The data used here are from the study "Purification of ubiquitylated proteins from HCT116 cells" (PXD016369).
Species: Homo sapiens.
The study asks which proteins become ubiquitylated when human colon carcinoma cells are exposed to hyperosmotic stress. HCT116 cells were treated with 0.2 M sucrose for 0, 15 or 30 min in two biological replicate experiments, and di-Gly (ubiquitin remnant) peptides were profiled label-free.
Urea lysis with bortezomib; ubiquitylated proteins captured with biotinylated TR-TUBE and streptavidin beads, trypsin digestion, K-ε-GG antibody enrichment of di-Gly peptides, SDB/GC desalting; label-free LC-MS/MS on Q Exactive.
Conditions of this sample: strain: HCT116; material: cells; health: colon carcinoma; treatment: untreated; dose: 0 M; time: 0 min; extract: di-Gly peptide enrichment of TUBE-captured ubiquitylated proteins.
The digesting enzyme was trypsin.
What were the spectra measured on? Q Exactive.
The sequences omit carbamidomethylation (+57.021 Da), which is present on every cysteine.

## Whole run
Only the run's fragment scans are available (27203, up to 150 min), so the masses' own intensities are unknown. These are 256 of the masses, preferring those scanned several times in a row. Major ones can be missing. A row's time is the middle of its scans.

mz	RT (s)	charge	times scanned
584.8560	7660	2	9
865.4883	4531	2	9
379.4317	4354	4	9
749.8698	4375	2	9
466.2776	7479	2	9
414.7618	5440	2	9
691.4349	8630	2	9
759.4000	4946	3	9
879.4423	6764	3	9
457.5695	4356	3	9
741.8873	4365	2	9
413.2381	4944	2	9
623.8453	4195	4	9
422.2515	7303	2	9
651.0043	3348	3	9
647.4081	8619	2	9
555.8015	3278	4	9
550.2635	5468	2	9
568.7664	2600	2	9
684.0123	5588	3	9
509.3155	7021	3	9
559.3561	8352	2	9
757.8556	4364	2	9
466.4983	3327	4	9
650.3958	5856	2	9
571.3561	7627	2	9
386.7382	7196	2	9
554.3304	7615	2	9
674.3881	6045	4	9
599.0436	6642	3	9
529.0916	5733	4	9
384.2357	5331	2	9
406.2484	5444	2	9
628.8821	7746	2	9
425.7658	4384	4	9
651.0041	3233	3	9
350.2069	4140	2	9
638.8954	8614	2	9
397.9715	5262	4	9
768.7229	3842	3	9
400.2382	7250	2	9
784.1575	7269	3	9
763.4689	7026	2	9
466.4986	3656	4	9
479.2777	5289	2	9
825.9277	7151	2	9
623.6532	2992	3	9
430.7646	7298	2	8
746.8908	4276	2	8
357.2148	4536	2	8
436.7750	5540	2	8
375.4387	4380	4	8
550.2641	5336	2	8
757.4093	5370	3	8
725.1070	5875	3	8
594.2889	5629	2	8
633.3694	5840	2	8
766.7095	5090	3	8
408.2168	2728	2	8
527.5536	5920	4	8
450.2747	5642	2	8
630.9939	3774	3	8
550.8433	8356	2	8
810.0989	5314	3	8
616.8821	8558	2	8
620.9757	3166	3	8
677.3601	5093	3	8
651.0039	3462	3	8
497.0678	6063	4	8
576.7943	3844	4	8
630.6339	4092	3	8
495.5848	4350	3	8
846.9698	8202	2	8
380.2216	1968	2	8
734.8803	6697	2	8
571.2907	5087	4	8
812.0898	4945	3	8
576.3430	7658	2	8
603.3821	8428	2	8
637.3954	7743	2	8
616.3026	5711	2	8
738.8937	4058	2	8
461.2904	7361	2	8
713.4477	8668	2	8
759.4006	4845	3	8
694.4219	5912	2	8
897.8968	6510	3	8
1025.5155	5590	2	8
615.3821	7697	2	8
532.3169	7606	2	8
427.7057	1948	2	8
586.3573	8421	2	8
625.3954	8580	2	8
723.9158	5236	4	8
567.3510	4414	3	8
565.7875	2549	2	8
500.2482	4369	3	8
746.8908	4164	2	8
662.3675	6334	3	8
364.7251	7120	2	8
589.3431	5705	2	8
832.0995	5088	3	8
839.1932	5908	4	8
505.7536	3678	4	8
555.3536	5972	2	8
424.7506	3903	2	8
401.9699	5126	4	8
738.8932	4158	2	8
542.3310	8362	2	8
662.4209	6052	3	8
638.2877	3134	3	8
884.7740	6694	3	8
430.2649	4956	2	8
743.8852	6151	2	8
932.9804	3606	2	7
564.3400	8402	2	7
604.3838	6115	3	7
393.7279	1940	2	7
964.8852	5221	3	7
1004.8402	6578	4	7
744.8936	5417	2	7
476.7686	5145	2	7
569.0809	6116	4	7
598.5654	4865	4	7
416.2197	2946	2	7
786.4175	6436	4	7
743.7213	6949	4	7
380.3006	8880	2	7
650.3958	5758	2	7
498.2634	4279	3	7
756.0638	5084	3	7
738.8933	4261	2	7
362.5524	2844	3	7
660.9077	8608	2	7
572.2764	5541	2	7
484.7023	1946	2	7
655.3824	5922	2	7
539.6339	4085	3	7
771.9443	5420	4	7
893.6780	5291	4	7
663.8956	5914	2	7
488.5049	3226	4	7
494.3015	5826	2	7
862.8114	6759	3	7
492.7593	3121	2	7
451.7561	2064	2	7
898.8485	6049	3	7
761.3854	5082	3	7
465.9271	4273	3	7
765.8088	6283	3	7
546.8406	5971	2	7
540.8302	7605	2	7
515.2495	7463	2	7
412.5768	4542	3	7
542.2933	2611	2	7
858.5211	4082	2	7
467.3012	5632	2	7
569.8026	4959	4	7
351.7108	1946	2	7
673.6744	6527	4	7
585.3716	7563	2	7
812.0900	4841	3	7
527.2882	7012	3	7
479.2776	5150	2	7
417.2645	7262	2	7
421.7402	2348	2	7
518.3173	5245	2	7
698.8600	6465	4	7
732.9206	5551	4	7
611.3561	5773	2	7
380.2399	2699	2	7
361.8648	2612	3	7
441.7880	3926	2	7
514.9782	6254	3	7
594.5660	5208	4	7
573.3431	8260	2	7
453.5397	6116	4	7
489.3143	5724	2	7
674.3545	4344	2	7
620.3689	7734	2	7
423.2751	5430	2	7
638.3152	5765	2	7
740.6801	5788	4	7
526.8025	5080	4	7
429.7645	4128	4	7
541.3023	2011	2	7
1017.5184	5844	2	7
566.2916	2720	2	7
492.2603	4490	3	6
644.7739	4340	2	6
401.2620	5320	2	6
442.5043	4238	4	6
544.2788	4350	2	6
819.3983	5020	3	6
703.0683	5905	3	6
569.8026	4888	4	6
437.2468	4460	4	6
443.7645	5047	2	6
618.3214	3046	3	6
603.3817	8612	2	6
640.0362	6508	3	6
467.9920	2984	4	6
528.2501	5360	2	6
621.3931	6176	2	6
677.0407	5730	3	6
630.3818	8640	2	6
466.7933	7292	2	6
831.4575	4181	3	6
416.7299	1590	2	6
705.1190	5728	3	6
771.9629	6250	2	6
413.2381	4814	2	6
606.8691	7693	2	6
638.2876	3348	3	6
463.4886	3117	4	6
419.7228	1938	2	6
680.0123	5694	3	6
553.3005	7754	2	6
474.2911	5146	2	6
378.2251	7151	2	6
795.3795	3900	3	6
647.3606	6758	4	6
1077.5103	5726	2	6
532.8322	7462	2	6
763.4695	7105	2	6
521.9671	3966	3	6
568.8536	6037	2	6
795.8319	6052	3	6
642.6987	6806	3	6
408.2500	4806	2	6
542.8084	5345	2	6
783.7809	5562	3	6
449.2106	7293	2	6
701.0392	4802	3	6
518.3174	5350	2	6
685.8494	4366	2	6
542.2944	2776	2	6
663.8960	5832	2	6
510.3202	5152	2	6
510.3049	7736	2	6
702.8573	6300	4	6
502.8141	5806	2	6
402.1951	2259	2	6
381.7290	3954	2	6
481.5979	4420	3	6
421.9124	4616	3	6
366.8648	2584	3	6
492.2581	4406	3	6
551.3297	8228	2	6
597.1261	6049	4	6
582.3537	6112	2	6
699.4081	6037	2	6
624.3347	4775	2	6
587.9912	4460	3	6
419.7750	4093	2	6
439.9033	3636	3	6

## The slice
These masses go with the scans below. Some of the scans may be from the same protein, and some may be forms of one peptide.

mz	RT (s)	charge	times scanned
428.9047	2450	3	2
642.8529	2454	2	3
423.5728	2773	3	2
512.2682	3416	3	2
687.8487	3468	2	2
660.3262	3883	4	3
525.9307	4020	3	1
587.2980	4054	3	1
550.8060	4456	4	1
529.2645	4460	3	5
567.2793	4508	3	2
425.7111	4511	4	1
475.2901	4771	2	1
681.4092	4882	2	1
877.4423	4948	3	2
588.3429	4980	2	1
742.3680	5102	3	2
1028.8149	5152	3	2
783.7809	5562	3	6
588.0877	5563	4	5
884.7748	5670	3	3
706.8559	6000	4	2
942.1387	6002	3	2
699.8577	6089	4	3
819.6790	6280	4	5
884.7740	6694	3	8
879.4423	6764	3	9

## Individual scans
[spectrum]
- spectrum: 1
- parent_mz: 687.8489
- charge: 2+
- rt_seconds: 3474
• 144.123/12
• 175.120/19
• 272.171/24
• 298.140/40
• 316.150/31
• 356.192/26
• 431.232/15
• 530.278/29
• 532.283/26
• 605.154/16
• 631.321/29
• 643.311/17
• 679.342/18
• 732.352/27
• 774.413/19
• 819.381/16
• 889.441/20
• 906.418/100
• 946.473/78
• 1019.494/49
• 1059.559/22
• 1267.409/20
Interpretation: DSLLGDK[+114.0317]GQTAR, probability 90%
Matched peaks:
175.120: y(1)+
532.283: y(5)+
774.413: y(6)+
889.441: y(7)+
946.473: y(8)+
1059.559: y(9)+
530.278: y(9)++
316.150: b(3)+
298.140: b(3)-H2O+
679.342: p-NH3++

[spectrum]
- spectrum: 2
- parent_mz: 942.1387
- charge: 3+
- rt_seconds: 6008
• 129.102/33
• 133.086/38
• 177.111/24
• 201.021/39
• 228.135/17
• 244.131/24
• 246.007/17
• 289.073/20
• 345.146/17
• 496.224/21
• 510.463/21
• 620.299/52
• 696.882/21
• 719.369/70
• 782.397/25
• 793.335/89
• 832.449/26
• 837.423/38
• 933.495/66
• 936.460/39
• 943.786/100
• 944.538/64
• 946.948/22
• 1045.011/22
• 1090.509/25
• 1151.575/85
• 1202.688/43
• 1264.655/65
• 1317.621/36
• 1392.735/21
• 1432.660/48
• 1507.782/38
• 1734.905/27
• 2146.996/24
Interpretation: RNQSFCPTVNLDKLW[+31.9898]TLVSEQTR, probability 90%
Matched peaks:
620.299: y(5)+
719.369: y(6)+
832.449: y(7)+
933.495: y(8)+
1151.575: y(9)+
1264.655: y(10)+
1392.735: y(11)+
696.882: y(11)++
1507.782: y(12)+
1734.905: y(14)+
793.335: b(6)+
496.224: b(8)++
1090.509: b(9)+
1317.621: b(11)+
1432.660: b(12)+
837.423: b(14)++
1045.011: b(17)-NH3++
936.460: p-NH3+++
228.135: internal NL
244.131: internal DK

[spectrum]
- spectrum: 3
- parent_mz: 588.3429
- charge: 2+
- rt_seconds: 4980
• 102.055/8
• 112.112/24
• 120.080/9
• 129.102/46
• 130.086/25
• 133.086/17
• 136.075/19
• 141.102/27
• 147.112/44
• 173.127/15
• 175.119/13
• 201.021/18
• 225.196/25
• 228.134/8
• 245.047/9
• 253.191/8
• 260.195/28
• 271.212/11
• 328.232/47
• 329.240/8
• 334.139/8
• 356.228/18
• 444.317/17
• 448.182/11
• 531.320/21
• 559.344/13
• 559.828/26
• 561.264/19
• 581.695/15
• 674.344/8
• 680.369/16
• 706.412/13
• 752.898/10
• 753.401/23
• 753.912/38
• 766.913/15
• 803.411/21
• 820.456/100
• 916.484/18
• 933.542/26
Interpretation: K[+114.0429]INFDALLK, probability 99%
Matched peaks:
147.112: y(1)+
260.195: y(2)+
444.317: y(4)+
559.344: y(5)+
706.412: y(6)+
820.456: y(7)+
933.542: y(8)+
356.228: b(2)+
916.484: b(7)+
129.102: y(1)-H2O+
130.086: y(1)-NH3+
328.232: a(2)+
228.134: internal IN
334.139: internal FDA
448.182: internal NFDA
120.080: imm F

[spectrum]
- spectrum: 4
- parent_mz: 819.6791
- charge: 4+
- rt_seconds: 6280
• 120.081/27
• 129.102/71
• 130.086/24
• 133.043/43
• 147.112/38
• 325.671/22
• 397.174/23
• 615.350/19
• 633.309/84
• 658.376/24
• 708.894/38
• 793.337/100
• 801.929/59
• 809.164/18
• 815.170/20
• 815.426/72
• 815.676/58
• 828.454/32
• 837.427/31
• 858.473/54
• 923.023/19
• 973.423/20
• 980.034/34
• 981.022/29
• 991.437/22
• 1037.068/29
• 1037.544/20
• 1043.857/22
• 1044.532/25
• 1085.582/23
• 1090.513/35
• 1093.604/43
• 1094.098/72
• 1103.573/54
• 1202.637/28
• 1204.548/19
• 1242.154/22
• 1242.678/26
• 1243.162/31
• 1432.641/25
Against scan 2, this peptide measures about 451.29 Da heavier. Shared peaks include scan 2's b(6)+, b(9)+, b(12)+ and b(14)++.
Interpretation: RNQSFCPTVNLDKLWTLVSEQTRVNAAK, probability 99%
Matched peaks:
147.112: y(1)+
1103.573: y(10)+
1202.637: y(11)+
658.376: y(12)++
708.894: y(13)++
801.929: y(14)++
858.473: y(15)++
615.350: y(16)+++
980.034: y(17)++
1093.604: y(19)++
828.454: y(22)+++
633.309: b(5)+
793.337: b(6)+
397.174: b(6)++
991.437: b(8)+
1090.513: b(9)+
1204.548: b(10)+
1432.641: b(12)+
837.427: b(14)++
1037.544: b(17)++
1043.857: b(27)+++
129.102: y(1)-H2O+
130.086: y(1)-NH3+
1085.582: y(10)-H2O+
973.423: b(8)-H2O+
815.170: p-H2O++++
815.426: p-NH3++++
120.081: imm F
133.043: imm C(cam)
815.676: p-NH3++++ isotope
1094.098: y(19)++ isotope

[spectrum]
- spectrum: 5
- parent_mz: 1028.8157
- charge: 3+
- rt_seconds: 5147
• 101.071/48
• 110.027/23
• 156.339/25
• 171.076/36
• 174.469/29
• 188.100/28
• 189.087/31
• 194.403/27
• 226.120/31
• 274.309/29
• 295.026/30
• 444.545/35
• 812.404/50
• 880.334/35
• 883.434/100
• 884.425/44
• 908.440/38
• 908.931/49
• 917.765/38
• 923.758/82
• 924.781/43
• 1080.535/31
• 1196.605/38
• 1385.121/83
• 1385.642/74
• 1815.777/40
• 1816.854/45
Interpretation: STQPQQNNEELPTYEEAK[+114.0429]AQSQFFR, probability 60%
Matched peaks:
812.404: y(6)+
883.434: y(7)+
1196.605: y(9)+
908.440: y(14)++
189.087: b(2)+
171.076: b(2)-H2O+
101.071: imm Q

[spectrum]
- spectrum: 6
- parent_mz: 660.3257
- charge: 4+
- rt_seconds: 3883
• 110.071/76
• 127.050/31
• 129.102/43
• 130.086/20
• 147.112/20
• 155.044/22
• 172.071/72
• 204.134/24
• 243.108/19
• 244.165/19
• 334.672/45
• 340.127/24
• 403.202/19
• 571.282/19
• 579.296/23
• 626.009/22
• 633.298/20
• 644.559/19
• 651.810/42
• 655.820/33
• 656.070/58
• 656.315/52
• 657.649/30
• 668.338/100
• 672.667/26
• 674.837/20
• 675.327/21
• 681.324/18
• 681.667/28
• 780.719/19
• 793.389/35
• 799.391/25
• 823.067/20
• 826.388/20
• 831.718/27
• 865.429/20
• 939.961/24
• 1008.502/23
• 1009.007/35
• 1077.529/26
Interpretation: GNAGGLH[+15.9949]HHRINFDKYHPGYFGK, probability 20%; GNAGGLHH[+15.9949]HRINFDKYHPGYFGK, probability 10%; GNAGGLHHH[+15.9949]RINFDKYHPGYFGK, probability 5%
Matched peaks (first sequence):
147.112: y(1)+
204.134: y(2)+
571.282: y(5)+
668.338: y(6)+
334.672: y(6)++
403.202: y(7)++
793.389: y(13)++
939.961: y(15)++
1008.502: y(16)++
672.667: y(16)+++
799.391: y(20)+++
823.067: y(21)+++
172.071: b(2)+
243.108: b(3)+
657.649: b(17)+++
129.102: y(1)-H2O+
130.086: y(1)-NH3+
155.044: b(2)-NH3+
340.127: b(5)-NH3+
655.820: p-H2O++++
656.070: p-NH3++++
110.071: imm H
656.315: p-NH3++++ isotope
1009.007: y(16)++ isotope

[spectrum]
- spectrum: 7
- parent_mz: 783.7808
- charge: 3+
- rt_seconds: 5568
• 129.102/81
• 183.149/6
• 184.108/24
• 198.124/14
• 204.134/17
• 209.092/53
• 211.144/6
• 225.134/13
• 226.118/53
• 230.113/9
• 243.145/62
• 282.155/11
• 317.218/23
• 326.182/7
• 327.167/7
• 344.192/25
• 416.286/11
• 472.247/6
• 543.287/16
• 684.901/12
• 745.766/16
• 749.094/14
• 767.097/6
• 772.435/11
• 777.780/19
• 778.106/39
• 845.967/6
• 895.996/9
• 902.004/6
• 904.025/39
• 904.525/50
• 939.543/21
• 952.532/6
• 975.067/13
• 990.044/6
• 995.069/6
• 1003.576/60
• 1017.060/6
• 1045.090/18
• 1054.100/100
Interpretation: NKTGAAPIIDVVRSGYYKVLGK, probability 90%
Matched peaks:
204.134: y(2)+
317.218: y(3)+
416.286: y(4)+
684.901: y(12)++
904.025: y(16)++
939.543: y(17)++
975.067: y(18)++
1003.576: y(19)++
1054.100: y(20)++
745.766: y(21)+++
243.145: b(2)+
344.192: b(3)+
472.247: b(5)+
543.287: b(6)+
1017.060: b(19)++
129.102: y(1)-H2O+
995.069: y(19)-NH3++
1045.090: y(20)-H2O++
225.134: b(2)-H2O+
226.118: b(2)-NH3+
326.182: b(3)-H2O+
327.167: b(3)-NH3+
777.780: p-H2O+++
778.106: p-NH3+++
183.149: internal PI-CO
211.144: internal PI
230.113: internal TGA
904.525: y(16)++ isotope

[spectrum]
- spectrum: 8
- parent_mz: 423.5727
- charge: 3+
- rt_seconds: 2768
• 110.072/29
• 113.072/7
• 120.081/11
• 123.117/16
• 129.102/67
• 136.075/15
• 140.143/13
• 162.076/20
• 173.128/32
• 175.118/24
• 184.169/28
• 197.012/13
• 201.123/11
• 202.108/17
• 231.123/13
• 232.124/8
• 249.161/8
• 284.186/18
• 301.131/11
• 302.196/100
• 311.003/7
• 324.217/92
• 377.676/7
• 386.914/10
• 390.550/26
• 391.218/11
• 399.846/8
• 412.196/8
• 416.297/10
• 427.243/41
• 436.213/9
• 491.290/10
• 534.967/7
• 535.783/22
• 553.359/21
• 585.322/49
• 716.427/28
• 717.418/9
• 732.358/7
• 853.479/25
Interpretation: VGMKHYHLKR, probability 99%
Matched peaks:
175.118: y(1)+
416.297: y(3)+
553.359: y(4)+
716.427: y(5)+
853.479: y(6)+
427.243: y(6)++
491.290: y(7)++
585.322: y(9)++
390.550: y(9)+++
129.102: a(2)+
110.072: imm H
136.075: imm Y

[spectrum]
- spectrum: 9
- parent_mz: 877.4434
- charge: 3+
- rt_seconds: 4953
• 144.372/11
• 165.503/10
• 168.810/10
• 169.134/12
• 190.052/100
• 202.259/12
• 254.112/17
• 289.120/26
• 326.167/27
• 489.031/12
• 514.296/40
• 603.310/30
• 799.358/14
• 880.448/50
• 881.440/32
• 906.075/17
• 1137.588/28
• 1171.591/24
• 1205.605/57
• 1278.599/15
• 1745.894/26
Interpretation: [+42.0106]-M[+15.9949]VPSSPAVEK[+114.0429]QVPVEPGPDPELR, probability 60%
Matched peaks:
514.296: y(4)+
880.448: y(8)+
1205.605: y(11)+
603.310: y(11)++
1171.591: y(21)++
190.052: b(1)+
289.120: b(2)+
326.167: internal PVE

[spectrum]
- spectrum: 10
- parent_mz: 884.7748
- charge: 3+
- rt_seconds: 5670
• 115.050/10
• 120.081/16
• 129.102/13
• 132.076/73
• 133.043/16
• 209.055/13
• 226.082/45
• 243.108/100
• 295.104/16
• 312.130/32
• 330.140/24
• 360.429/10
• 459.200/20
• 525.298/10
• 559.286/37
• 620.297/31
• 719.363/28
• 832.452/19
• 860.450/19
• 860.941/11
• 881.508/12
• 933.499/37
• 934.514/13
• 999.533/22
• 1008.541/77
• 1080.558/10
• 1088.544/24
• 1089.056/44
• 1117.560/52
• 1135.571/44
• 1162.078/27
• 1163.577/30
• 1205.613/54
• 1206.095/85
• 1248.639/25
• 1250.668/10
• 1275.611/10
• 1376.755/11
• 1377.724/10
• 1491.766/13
Compared with scan 2, this peptide measures about 172.09 Da lighter. The peaks in common include scan 2's y(5)+, y(6)+, y(7)+ and y(8)+.
Interpretation: NQSFCPTVNLDKLW[+15.9949]TLVSEQTR, probability 90%
Matched peaks:
620.297: y(5)+
719.363: y(6)+
832.452: y(7)+
933.499: y(8)+
1135.571: y(9)+
1248.639: y(10)+
1376.755: y(11)+
1491.766: y(12)+
1008.541: y(17)++
1088.544: y(18)++
1162.078: y(19)++
1205.613: y(20)++
243.108: b(2)+
330.140: b(3)+
1117.560: y(9)-H2O+
559.286: y(9)-H2O++
999.533: y(17)-H2O++
226.082: b(2)-NH3+
312.130: b(3)-H2O+
459.200: b(4)-H2O+
525.298: internal PTVNL
120.081: imm F
133.043: imm C(cam)
1089.056: y(18)++ isotope

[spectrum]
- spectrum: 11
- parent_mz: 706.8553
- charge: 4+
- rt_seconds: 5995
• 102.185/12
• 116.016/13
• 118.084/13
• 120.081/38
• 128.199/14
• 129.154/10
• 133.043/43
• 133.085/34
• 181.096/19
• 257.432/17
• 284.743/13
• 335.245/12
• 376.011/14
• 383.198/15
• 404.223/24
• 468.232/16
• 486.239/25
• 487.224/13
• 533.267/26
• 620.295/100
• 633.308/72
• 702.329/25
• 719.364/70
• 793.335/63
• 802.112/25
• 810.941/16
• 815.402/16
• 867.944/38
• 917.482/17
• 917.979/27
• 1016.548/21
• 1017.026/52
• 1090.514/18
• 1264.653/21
Same neutral mass as scan 2, in a different charge state and at about the same time. The peaks in common include that scan's b(6)+, b(9)+, y(5)+, y(6)+ and y(10)+.
Interpretation: RNQSFCPTVNLDKLW[+31.9898]TLVSEQTR, probability 85%
Matched peaks:
404.223: y(3)+
533.267: y(4)+
620.295: y(5)+
719.364: y(6)+
1264.653: y(10)+
810.941: y(13)++
867.944: y(14)++
917.482: y(15)++
1016.548: y(17)++
486.239: b(4)+
633.308: b(5)+
793.335: b(6)+
1090.514: b(9)+
702.329: y(6)-NH3+
468.232: b(4)-H2O+
487.224: b(8)-H2O++
120.081: imm F
133.043: imm C(cam)
917.979: y(15)++ isotope

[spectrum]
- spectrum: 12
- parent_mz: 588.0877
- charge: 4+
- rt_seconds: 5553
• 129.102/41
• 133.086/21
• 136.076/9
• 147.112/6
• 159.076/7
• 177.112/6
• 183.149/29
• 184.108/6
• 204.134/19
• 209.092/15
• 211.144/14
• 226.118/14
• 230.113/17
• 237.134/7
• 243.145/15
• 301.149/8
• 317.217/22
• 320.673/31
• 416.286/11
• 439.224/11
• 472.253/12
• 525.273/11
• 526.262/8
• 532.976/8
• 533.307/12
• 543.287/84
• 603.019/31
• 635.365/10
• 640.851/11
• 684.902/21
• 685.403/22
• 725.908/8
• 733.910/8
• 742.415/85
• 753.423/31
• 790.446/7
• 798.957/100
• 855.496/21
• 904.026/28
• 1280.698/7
Same neutral mass as scan 7, in a different charge state and at about the same time. Shared peaks include scan 7's b(2)+, b(5)+, b(6)+, y(2)+, y(3)+, y(4)+, y(12)++ and y(16)++.
Interpretation: NKTGAAPIIDVVRSGYYKVLGK, probability 99%
Matched peaks:
147.112: y(1)+
204.134: y(2)+
317.217: y(3)+
416.286: y(4)+
635.365: y(11)++
684.902: y(12)++
742.415: y(13)++
798.957: y(14)++
532.976: y(14)+++
855.496: y(15)++
904.026: y(16)++
603.019: y(16)+++
243.145: b(2)+
472.253: b(5)+
543.287: b(6)+
320.673: b(7)++
753.423: b(8)+
129.102: y(1)-H2O+
790.446: y(14)-NH3++
226.118: b(2)-NH3+
525.273: b(6)-H2O+
526.262: b(6)-NH3+
159.076: internal TG
183.149: internal PI-CO
211.144: internal PI
230.113: internal TGA
301.149: internal TGAA
136.076: imm Y
533.307: y(14)+++ isotope
685.403: y(12)++ isotope

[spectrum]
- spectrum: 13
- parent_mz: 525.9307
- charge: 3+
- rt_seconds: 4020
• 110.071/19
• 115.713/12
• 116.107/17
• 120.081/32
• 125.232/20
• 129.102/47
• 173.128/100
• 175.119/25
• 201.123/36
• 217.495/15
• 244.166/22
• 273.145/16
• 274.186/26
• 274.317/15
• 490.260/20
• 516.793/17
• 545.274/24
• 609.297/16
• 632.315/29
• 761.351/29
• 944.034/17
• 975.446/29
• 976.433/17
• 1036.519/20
Interpretation: SLASK[+114.0429]DVESPSWR, probability 99%
Matched peaks:
175.119: y(1)+
545.274: y(4)+
273.145: y(4)++
632.315: y(5)+
761.351: y(6)+
975.446: y(8)+
609.297: y(9)++
201.123: b(2)+
173.128: a(2)+
244.166: a(3)+

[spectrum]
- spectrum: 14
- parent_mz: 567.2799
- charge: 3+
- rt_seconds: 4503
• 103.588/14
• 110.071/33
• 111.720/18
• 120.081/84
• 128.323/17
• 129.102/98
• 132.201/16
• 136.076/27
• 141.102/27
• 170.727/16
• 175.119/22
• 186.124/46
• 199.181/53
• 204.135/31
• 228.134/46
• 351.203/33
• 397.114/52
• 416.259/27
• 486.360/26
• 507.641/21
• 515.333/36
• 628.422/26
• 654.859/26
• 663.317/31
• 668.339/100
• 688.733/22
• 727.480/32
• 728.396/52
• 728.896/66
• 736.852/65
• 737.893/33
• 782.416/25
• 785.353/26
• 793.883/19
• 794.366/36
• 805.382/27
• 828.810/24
Interpretation: INFDK[+114.0429]YHPGYFGK, probability 99%
Matched peaks:
204.135: y(2)+
351.203: y(3)+
668.339: y(6)+
663.317: y(10)++
736.852: y(11)++
793.883: y(12)++
228.134: b(2)+
129.102: y(1)-H2O+
186.124: y(2)-H2O+
785.353: y(12)-NH3++
110.071: imm H
120.081: imm F
136.076: imm Y

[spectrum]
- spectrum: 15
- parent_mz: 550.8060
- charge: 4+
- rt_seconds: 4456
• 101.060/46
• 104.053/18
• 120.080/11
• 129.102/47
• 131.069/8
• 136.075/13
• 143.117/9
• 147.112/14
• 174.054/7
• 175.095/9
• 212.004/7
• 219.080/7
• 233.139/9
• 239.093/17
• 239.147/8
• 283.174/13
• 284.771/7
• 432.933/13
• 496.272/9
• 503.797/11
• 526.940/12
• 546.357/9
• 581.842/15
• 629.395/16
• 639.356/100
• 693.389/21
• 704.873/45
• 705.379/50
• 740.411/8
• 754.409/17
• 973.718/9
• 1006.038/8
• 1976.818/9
Interpretation: GRLNRLPAAGVGDMVM[+15.9949]ATVKK, probability 90%
Matched peaks:
147.112: y(1)+
546.357: y(5)+
693.389: y(6)+
503.797: b(10)++
581.842: b(12)++
639.356: b(13)++
704.873: b(14)++
754.409: b(15)++
129.102: y(1)-H2O+
629.395: y(6)-CH4SO+
219.080: internal M[+15.9949]A
104.053: imm M
705.379: b(14)++ isotope

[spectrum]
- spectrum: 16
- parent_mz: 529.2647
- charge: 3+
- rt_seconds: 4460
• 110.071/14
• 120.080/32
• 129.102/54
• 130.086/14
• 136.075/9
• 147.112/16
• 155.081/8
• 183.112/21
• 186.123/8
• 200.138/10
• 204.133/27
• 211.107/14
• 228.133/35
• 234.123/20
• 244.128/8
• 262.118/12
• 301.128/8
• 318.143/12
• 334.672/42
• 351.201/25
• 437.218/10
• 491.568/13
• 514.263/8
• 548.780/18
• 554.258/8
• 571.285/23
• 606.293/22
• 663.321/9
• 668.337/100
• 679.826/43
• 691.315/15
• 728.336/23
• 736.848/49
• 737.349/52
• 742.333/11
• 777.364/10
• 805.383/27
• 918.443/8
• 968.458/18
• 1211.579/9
Compared with scan 14, the neutral mass is about 114.05 Da lighter. The peaks in common include that scan's b(2)+, y(2)+, y(3)+ and y(6)+. Moved by the same mass, divided by the ion's charge: that scan's y(10)++ to 606.293, y(11)++ to 679.826, y(12)++ to 736.848.
Interpretation: INFDKYHPGYFGK, probability 99%
Matched peaks:
147.112: y(1)+
204.133: y(2)+
351.201: y(3)+
514.263: y(4)+
571.285: y(5)+
668.337: y(6)+
334.672: y(6)++
968.458: y(8)+
548.780: y(9)++
1211.579: y(10)+
606.293: y(10)++
679.826: y(11)++
736.848: y(12)++
491.568: y(12)+++
228.133: b(2)+
918.443: b(7)+
129.102: y(1)-H2O+
130.086: y(1)-NH3+
186.123: y(2)-H2O+
554.258: y(5)-NH3+
728.336: y(12)-NH3++
211.107: b(2)-NH3+
200.138: a(2)+
155.081: internal PG
234.123: internal NF-CO
244.128: internal DK
262.118: internal NF
301.128: internal YH
318.143: internal PGY
110.071: imm H
120.080: imm F
136.075: imm Y
737.349: y(12)++ isotope

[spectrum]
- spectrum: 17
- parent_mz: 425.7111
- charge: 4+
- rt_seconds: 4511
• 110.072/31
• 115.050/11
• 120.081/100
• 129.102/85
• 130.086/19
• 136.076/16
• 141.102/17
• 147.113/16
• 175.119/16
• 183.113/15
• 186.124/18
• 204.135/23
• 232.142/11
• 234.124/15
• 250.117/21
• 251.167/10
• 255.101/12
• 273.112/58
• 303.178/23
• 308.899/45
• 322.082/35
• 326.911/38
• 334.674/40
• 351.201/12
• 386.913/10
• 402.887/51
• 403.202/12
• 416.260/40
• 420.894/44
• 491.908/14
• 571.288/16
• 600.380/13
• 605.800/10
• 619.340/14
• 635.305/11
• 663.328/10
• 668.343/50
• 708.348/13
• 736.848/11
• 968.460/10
Same neutral mass as scan 14, at another charge and at about the same time. The peaks in common include that scan's y(2)+, y(3)+, y(6)+, y(10)++ and y(11)++.
Interpretation: INFDK[+114.0429]YHPGYFGK, probability 99%
Matched peaks:
147.113: y(1)+
204.135: y(2)+
351.201: y(3)+
571.288: y(5)+
668.343: y(6)+
334.674: y(6)++
403.202: y(7)++
968.460: y(8)+
605.800: y(9)++
663.328: y(10)++
736.848: y(11)++
129.102: y(1)-H2O+
130.086: y(1)-NH3+
186.124: y(2)-H2O+
110.072: imm H
120.081: imm F
136.076: imm Y

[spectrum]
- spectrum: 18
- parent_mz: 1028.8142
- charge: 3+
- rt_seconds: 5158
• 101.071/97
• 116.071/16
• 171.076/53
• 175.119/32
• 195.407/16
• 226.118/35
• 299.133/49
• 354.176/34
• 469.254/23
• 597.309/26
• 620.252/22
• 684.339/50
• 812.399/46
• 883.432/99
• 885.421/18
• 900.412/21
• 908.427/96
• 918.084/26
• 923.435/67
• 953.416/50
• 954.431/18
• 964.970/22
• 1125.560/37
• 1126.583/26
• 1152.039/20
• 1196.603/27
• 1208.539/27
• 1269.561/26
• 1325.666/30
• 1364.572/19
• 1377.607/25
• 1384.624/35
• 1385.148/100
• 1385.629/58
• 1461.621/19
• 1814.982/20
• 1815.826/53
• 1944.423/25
Interpretation: STQPQQNNEELPTYEEAK[+114.0429]AQSQFFR, probability 99%
Matched peaks:
175.119: y(1)+
469.254: y(3)+
597.309: y(4)+
684.339: y(5)+
812.399: y(6)+
883.432: y(7)+
1125.560: y(8)+
1196.603: y(9)+
1325.666: y(10)+
1815.826: y(14)+
908.427: y(14)++
964.970: y(15)++
1384.624: y(22)++
1269.561: b(11)+
171.076: b(2)-H2O+
299.133: b(3)-H2O+
226.118: internal QP
354.176: internal QPQ
620.252: internal PTYEE
101.071: imm Q

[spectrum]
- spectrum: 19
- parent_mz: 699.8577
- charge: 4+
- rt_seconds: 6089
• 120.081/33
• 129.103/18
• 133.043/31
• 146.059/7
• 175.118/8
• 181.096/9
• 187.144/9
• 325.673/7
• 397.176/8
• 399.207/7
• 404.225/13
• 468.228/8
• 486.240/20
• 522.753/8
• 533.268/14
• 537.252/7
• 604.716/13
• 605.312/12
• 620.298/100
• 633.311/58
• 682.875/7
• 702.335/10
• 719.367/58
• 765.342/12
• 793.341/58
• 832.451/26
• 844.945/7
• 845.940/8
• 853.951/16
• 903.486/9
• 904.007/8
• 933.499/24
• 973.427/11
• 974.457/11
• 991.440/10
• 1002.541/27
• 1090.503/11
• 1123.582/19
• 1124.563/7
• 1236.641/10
Against scan 11, the neutral mass is about 27.99 Da lighter. The peaks in common include scan 11's b(4)+, b(5)+, b(6)+, b(9)+, y(3)+, y(4)+, y(5)+ and y(6)+. Shifted by that mass, divided by the ion's charge: scan 11's y(10)+ to 1236.641, y(14)++ to 853.951, y(15)++ to 903.486, y(17)++ to 1002.541.
Interpretation: RNQSFCPTVNLDKLW[+3.9949]TLVSEQTR, probability 90%
Matched peaks:
175.118: y(1)+
404.225: y(3)+
533.268: y(4)+
620.298: y(5)+
719.367: y(6)+
832.451: y(7)+
933.499: y(8)+
1123.582: y(9)+
1236.641: y(10)+
682.875: y(11)++
853.951: y(14)++
903.486: y(15)++
1002.541: y(17)++
399.207: b(3)+
486.240: b(4)+
633.311: b(5)+
793.341: b(6)+
397.176: b(6)++
991.440: b(8)+
1090.503: b(9)+
702.335: y(6)-NH3+
844.945: y(14)-H2O++
468.228: b(4)-H2O+
973.427: b(8)-H2O+
537.252: b(9)-NH3++
605.312: a(5)+
765.342: a(6)+
120.081: imm F
133.043: imm C(cam)

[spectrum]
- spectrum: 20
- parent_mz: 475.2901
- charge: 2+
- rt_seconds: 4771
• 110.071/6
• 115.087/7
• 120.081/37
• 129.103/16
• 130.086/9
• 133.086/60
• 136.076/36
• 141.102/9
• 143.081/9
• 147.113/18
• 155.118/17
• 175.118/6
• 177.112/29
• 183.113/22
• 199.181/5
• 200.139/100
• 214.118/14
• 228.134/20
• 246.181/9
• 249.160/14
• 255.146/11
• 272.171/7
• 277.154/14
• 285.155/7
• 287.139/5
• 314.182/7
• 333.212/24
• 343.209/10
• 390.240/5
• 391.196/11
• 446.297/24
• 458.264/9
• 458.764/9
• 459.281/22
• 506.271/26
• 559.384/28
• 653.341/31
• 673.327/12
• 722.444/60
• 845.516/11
Interpretation: NLYIISVK, probability 99%
Matched peaks:
147.113: y(1)+
246.181: y(2)+
333.212: y(3)+
446.297: y(4)+
559.384: y(5)+
722.444: y(6)+
228.134: b(2)+
391.196: b(3)+
129.103: y(1)-H2O+
130.086: y(1)-NH3+
200.139: a(2)+
249.160: internal LY-CO
277.154: internal LY
390.240: internal LYI
136.076: imm Y

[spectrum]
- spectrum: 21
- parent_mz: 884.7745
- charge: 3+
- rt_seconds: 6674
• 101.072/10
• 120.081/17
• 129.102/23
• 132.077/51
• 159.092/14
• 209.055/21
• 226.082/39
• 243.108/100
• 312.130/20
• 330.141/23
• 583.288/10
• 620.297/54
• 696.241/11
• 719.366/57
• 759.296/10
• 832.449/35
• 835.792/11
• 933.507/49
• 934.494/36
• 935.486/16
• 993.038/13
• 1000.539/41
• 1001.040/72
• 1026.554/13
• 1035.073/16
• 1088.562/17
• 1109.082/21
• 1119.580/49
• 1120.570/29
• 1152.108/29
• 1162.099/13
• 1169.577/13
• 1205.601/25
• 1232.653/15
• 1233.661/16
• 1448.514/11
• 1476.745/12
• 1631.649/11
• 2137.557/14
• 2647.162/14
Interpretation: NQSFCP[+15.9949]TVNLDKLWTLVSEQTR, probability 35%
Matched peaks:
620.297: y(5)+
719.366: y(6)+
832.449: y(7)+
933.507: y(8)+
1119.580: y(9)+
1232.653: y(10)+
1088.562: y(18)++
1162.099: y(19)++
1205.601: y(20)++
243.108: b(2)+
330.141: b(3)+
226.082: b(2)-NH3+
312.130: b(3)-H2O+
101.072: imm Q
120.081: imm F
159.092: imm W
1233.661: y(10)+ isotope

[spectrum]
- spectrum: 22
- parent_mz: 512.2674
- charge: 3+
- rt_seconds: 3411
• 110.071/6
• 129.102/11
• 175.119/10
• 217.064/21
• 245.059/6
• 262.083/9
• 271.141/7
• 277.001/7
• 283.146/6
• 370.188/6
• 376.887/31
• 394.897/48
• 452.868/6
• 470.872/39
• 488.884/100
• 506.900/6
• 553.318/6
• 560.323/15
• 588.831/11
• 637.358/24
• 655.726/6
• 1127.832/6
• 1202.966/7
Interpretation: M[+15.9949]NPGPGGK[+114.0429]LGHALR, probability 90%
Matched peaks:
175.119: y(1)+
553.318: y(5)+
560.323: y(10)++
588.831: y(11)++
637.358: y(12)++
262.083: b(2)+
245.059: b(2)-NH3+
110.071: imm H

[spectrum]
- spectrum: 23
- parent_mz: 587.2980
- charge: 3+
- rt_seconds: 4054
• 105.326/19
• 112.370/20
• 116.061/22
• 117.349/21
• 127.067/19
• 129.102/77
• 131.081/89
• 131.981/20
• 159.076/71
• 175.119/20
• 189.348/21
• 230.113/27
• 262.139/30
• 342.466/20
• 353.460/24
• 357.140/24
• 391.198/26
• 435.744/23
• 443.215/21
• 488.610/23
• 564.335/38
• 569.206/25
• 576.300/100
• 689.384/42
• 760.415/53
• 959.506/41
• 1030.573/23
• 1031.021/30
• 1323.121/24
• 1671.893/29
Interpretation: SAAEEK[+114.0429]AAQALSVQDK, probability 99%
Matched peaks:
262.139: y(2)+
576.300: y(5)+
689.384: y(6)+
760.415: y(7)+
959.506: y(9)+
159.076: b(2)+
230.113: b(3)+
129.102: y(1)-H2O+
435.744: y(8)-H2O++
131.081: a(2)+

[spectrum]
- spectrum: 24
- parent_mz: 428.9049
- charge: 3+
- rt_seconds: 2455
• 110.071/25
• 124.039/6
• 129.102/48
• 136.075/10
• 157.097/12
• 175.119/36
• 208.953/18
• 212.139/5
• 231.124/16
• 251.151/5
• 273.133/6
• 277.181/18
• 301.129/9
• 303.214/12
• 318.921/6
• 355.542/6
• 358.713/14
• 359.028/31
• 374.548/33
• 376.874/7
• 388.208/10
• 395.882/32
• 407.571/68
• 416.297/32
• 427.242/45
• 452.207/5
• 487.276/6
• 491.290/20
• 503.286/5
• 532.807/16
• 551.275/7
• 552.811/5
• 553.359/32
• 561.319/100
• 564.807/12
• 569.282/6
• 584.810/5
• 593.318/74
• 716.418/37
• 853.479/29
Compared with scan 8, the neutral mass is about 16.00 Da heavier. The peaks in common include scan 8's y(1)+, y(3)+, y(4)+, y(5)+, y(6)+, y(6)++ and y(7)++. Moved by the same mass, divided by the ion's charge: scan 8's y(9)++ to 593.318, y(9)+++ to 395.882.
Interpretation: VGM[+15.9949]KHYHLKR, probability 99%
Matched peaks:
175.119: y(1)+
303.214: y(2)+
416.297: y(3)+
553.359: y(4)+
277.181: y(4)++
716.418: y(5)+
358.713: y(5)++
853.479: y(6)+
427.242: y(6)++
491.290: y(7)++
564.807: y(8)++
376.874: y(8)+++
593.318: y(9)++
395.882: y(9)+++
157.097: b(2)+
569.282: b(5)+
532.807: y(8)-CH4SO++
561.319: y(9)-CH4SO++
584.810: y(9)-NH3++
551.275: b(5)-H2O+
129.102: a(2)+
407.571: p-CH4SO+++
251.151: internal HL
273.133: internal HY-CO
301.129: internal HY
110.071: imm H
136.075: imm Y

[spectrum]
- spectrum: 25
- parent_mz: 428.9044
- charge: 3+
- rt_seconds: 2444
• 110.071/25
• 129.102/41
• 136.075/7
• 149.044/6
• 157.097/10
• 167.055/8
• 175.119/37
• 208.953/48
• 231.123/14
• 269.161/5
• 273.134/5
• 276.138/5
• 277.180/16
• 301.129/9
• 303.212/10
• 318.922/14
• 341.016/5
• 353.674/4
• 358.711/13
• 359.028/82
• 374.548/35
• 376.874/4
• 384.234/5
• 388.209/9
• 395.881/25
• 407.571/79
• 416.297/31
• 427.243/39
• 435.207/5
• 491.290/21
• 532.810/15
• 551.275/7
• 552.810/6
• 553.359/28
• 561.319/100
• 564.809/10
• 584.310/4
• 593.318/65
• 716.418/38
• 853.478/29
The same precursor as scan 24 and at about the same time. Shared peaks include that scan's y(5)++, y(6)+, y(6)++, y(7)++, y(8)++, y(8)+++, y(9)++ and y(9)+++.
Interpretation: VGM[+15.9949]KHYHLKR, probability 99%
Matched peaks:
175.119: y(1)+
303.212: y(2)+
416.297: y(3)+
553.359: y(4)+
277.180: y(4)++
716.418: y(5)+
358.711: y(5)++
853.478: y(6)+
427.243: y(6)++
491.290: y(7)++
564.809: y(8)++
376.874: y(8)+++
593.318: y(9)++
395.881: y(9)+++
157.097: b(2)+
435.207: b(7)++
532.810: y(8)-CH4SO++
561.319: y(9)-CH4SO++
551.275: b(5)-H2O+
129.102: a(2)+
276.138: a(3)+
407.571: p-CH4SO+++
273.134: internal HY-CO
301.129: internal HY
110.071: imm H
136.075: imm Y

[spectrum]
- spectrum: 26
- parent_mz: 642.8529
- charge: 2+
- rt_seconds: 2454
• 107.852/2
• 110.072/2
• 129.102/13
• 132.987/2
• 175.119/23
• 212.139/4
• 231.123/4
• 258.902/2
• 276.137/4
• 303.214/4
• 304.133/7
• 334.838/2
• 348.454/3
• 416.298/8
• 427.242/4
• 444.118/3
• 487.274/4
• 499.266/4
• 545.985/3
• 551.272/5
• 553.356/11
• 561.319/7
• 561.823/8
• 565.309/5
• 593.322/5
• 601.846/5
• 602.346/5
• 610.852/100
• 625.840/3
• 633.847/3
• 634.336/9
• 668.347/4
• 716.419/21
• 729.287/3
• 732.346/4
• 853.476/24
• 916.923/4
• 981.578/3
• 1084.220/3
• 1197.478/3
The same neutral mass as scan 25, in a different charge state and at about the same time. The peaks in common include that scan's y(1)+, y(2)+, y(3)+, y(4)+, y(5)+, y(6)+, y(6)++ and y(9)++.
Interpretation: VGM[+15.9949]KHYHLKR, probability 99%
Matched peaks:
175.119: y(1)+
303.214: y(2)+
416.298: y(3)+
553.356: y(4)+
716.419: y(5)+
853.476: y(6)+
427.242: y(6)++
981.578: y(7)+
593.322: y(9)++
304.133: b(3)+
732.346: b(6)+
561.319: y(9)-CH4SO++
551.272: b(5)-H2O+
668.347: b(6)-CH4SO+
129.102: a(2)+
276.137: a(3)+
610.852: p-CH4SO++
633.847: p-H2O++
634.336: p-NH3++
110.072: imm H
561.823: y(9)-CH4SO++ isotope

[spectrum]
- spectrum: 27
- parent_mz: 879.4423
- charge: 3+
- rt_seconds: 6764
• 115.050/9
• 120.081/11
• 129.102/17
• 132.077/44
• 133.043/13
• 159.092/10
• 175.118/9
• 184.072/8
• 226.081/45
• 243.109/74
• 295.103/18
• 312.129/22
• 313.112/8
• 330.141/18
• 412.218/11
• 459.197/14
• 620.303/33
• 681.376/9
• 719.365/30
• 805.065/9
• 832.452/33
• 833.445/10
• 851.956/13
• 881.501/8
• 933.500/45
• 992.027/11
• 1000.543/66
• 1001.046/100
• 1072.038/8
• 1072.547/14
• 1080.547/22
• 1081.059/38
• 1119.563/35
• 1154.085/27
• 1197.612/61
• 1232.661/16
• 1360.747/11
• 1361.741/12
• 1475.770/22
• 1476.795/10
Against scan 10, this peptide measures about 16.00 Da lighter. Recurring here: that scan's b(2)+, b(3)+, y(5)+, y(6)+, y(7)+ and y(8)+. Moved by the same mass, divided by the ion's charge: that scan's y(9)+ to 1119.563, y(10)+ to 1232.661, y(11)+ to 1360.747, y(12)+ to 1475.770, y(17)++ to 1000.543.
Interpretation: NQSFCPTVNLDKLWTLVSEQTR, probability 99%
Matched peaks:
175.118: y(1)+
620.303: y(5)+
719.365: y(6)+
832.452: y(7)+
933.500: y(8)+
1119.563: y(9)+
1232.661: y(10)+
1360.747: y(11)+
1475.770: y(12)+
851.956: y(14)++
1000.543: y(17)++
1080.547: y(18)++
1154.085: y(19)++
1197.612: y(20)++
243.109: b(2)+
330.141: b(3)+
992.027: y(17)-NH3++
1072.038: y(18)-NH3++
226.081: b(2)-NH3+
312.129: b(3)-H2O+
313.112: b(3)-NH3+
459.197: b(4)-H2O+
412.218: internal PTVN
120.081: imm F
133.043: imm C(cam)
159.092: imm W
1001.046: y(17)++ isotope
1072.547: y(18)-NH3++ isotope
1361.741: y(11)+ isotope

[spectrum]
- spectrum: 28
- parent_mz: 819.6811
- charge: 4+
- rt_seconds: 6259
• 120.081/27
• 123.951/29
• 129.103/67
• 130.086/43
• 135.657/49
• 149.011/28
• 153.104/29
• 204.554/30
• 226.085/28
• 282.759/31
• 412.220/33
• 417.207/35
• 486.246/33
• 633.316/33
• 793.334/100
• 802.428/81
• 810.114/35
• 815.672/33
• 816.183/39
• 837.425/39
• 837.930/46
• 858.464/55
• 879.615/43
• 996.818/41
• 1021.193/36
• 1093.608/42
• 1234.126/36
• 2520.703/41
Same precursor as scan 4 and at about the same time. Shared peaks include scan 4's b(5)+, b(6)+, b(14)++, y(15)++ and y(19)++.
Interpretation: RNQSFCPTVNLDKLWTLVSEQTRVNAAK, probability 60%
Matched peaks:
858.464: y(15)++
1093.608: y(19)++
486.246: b(4)+
633.316: b(5)+
793.334: b(6)+
837.425: b(14)++
129.103: y(1)-H2O+
130.086: y(1)-NH3+
412.220: internal PTVN
120.081: imm F
837.930: b(14)++ isotope

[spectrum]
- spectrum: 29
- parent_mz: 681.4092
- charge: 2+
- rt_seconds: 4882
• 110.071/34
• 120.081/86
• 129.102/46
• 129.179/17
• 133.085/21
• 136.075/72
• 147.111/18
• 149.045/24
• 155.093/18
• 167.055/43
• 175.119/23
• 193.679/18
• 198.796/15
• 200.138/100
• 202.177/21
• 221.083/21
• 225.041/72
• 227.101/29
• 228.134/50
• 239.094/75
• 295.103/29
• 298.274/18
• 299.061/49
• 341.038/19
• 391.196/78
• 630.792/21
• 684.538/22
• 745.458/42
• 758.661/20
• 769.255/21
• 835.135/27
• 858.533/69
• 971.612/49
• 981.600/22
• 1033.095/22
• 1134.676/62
Relative to scan 20, the neutral mass is about 412.24 Da heavier. Recurring here: scan 20's b(2)+, b(3)+ and y(1)+. Shifted by that mass: scan 20's y(3)+ to 745.458 (y(6)+ here), y(4)+ to 858.533 (y(7)+ here), y(5)+ to 971.612 (y(8)+ here), y(6)+ to 1134.676 (y(9)+ here).
Interpretation: NLYIISVK[+114.0429]GIK, probability 98%
Matched peaks:
147.111: y(1)+
745.458: y(6)+
858.533: y(7)+
971.612: y(8)+
1134.676: y(9)+
228.134: b(2)+
391.196: b(3)+
129.102: y(1)-H2O+
200.138: a(2)+
136.075: imm Y

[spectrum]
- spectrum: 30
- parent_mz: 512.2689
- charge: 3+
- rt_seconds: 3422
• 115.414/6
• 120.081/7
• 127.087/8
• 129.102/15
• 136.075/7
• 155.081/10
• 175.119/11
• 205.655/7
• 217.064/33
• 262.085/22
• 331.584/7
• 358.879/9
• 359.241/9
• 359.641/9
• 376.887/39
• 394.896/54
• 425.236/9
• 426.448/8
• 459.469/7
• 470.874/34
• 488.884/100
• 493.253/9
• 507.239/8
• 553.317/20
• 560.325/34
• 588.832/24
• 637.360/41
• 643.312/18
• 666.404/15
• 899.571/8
The same precursor as scan 22 and at about the same time. Shared peaks include that scan's b(2)+, y(1)+, y(5)+, y(10)++, y(11)++ and y(12)++.
Interpretation: M[+15.9949]NPGPGGK[+114.0429]LGHALR, probability 99%
Matched peaks:
175.119: y(1)+
359.241: y(3)+
553.317: y(5)+
666.404: y(6)+
560.325: y(10)++
588.832: y(11)++
637.360: y(12)++
262.085: b(2)+

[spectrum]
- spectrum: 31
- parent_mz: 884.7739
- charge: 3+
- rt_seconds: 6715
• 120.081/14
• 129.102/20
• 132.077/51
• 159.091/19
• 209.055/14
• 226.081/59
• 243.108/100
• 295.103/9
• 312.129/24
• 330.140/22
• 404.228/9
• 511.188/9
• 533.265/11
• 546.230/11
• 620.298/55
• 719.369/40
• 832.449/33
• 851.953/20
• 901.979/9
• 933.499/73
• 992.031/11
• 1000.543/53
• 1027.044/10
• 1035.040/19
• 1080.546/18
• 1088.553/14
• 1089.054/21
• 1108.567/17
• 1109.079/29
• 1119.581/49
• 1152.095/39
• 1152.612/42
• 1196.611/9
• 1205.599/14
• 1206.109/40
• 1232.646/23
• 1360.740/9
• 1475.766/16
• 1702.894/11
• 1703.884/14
The same precursor as scan 10, but 17 min later. A modification may sit on another residue here, which would move the fragments between the two sites. Shared peaks include scan 10's b(2)+, b(3)+, y(5)+, y(6)+, y(7)+, y(8)+, y(18)++ and y(20)++.
Interpretation: NQSFCP[+15.9949]TVNLDKLWTLVSEQTR, probability 50%
Matched peaks:
404.228: y(3)+
533.265: y(4)+
620.298: y(5)+
719.369: y(6)+
832.449: y(7)+
933.499: y(8)+
1119.581: y(9)+
1232.646: y(10)+
1360.740: y(11)+
1475.766: y(12)+
1702.894: y(14)+
851.953: y(14)++
1088.553: y(18)++
1205.599: y(20)++
243.108: b(2)+
330.140: b(3)+
1196.611: y(20)-H2O++
226.081: b(2)-NH3+
312.129: b(3)-H2O+
120.081: imm F
159.091: imm W
1089.054: y(18)++ isotope
1703.884: y(14)+ isotope

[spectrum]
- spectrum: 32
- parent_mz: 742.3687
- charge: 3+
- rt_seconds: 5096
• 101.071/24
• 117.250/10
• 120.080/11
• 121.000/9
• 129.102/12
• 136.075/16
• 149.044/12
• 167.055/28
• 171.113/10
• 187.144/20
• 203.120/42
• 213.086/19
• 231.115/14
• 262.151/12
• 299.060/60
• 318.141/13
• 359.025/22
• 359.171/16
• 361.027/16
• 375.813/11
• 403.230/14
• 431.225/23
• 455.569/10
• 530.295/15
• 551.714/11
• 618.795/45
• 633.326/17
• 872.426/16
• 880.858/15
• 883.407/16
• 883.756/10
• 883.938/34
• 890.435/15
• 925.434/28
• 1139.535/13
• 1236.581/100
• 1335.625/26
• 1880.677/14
Interpretation: MVQTPYGIVPDVYEK[+114.0429]ESR, probability 90%
Matched peaks:
262.151: y(2)+
633.326: y(4)+
925.434: y(6)+
1139.535: y(8)+
1236.581: y(9)+
618.795: y(9)++
231.115: b(2)+
359.171: b(3)+
890.435: b(8)+
872.426: b(8)-H2O+
203.120: a(2)+
171.113: internal GI
213.086: internal PD
318.141: internal PYG
431.225: internal PYGI
530.295: internal PYGIV
101.071: imm Q
136.075: imm Y

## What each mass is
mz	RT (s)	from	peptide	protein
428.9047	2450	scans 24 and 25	VGM[+15.9949]KHYHLKR	RPL27A
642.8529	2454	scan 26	VGM[+15.9949]KHYHLKR	RPL27A
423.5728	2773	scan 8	VGMKHYHLKR	RPL27A
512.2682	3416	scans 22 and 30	M[+15.9949]NPGPGGK[+114.0429]LGHALR	SLC19A1
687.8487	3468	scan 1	DSLLGDK[+114.0317]GQTAR	MCM7
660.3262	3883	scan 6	GNAGGLH[+15.9949]HHRINFDKYHPGYFGK (only a guess)	RPL27A, if the peptide is right
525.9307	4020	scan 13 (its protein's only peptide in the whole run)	SLASK[+114.0429]DVESPSWR	MYO1C (rests on one peptide)
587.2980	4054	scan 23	SAAEEK[+114.0429]AAQALSVQDK	SLC19A1
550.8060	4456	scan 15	GRLNRLPAAGVGDMVM[+15.9949]ATVKK	RPL23
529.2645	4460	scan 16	INFDKYHPGYFGK	RPL27A
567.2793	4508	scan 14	INFDK[+114.0429]YHPGYFGK	RPL27A
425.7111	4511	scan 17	INFDK[+114.0429]YHPGYFGK	RPL27A
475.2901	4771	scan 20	NLYIISVK	RPL23
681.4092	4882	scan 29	NLYIISVK[+114.0429]GIK	RPL23
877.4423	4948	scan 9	[+42.0106]-M[+15.9949]VPSSPAVEK[+114.0429]QVPVEPGPDPELR (uncertain)	SLC19A1, if the peptide is right
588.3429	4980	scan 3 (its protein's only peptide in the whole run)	K[+114.0429]INFDALLK	TMBIM6 (rests on one peptide)
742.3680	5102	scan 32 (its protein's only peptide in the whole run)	MVQTPYGIVPDVYEK[+114.0429]ESR	DUSP14 (rests on one peptide)
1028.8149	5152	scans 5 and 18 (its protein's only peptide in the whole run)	STQPQQNNEELPTYEEAK[+114.0429]AQSQFFR	AMOTL1 (rests on one peptide)
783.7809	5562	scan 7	NKTGAAPIIDVVRSGYYKVLGK	RPL27A
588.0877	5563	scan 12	NKTGAAPIIDVVRSGYYKVLGK	RPL27A
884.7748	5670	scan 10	NQSFCPTVNLDKLW[+15.9949]TLVSEQTR	RPL27A
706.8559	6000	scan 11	RNQSFCPTVNLDKLW[+31.9898]TLVSEQTR	RPL27A
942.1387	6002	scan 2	RNQSFCPTVNLDKLW[+31.9898]TLVSEQTR	RPL27A
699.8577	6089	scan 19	RNQSFCPTVNLDKLW[+3.9949]TLVSEQTR	RPL27A
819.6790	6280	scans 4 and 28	RNQSFCPTVNLDKLWTLVSEQTRVNAAK	RPL27A
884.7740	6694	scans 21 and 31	NQSFCP[+15.9949]TVNLDKLWTLVSEQTR (uncertain)	RPL27A, if the peptide is right
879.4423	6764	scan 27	NQSFCPTVNLDKLWTLVSEQTR	RPL27A

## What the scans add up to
- Scans 2, 4, 7, 8, 10, 11, 12, 14, 16, 17, 19, 24, 25, 26 and 27: 6 peptides of Large ribosomal subunit protein uL15 (RPL27A, P46776). These scans cover residues 43-114 of its 148 residues. Scans 6, 21, 28 and 31 may belong here too.
- Scans 15, 20 and 29: 3 peptides of Large ribosomal subunit protein uL14 (RPL23, P62829). These scans cover residues 36-67 of its 140 residues.
- Scans 22, 23 and 30: 2 peptides of Reduced folate transporter (SLC19A1, P41440). These scans cover residues 230-243 and 474-489 of its 591 residues. Scan 9 may belong here too.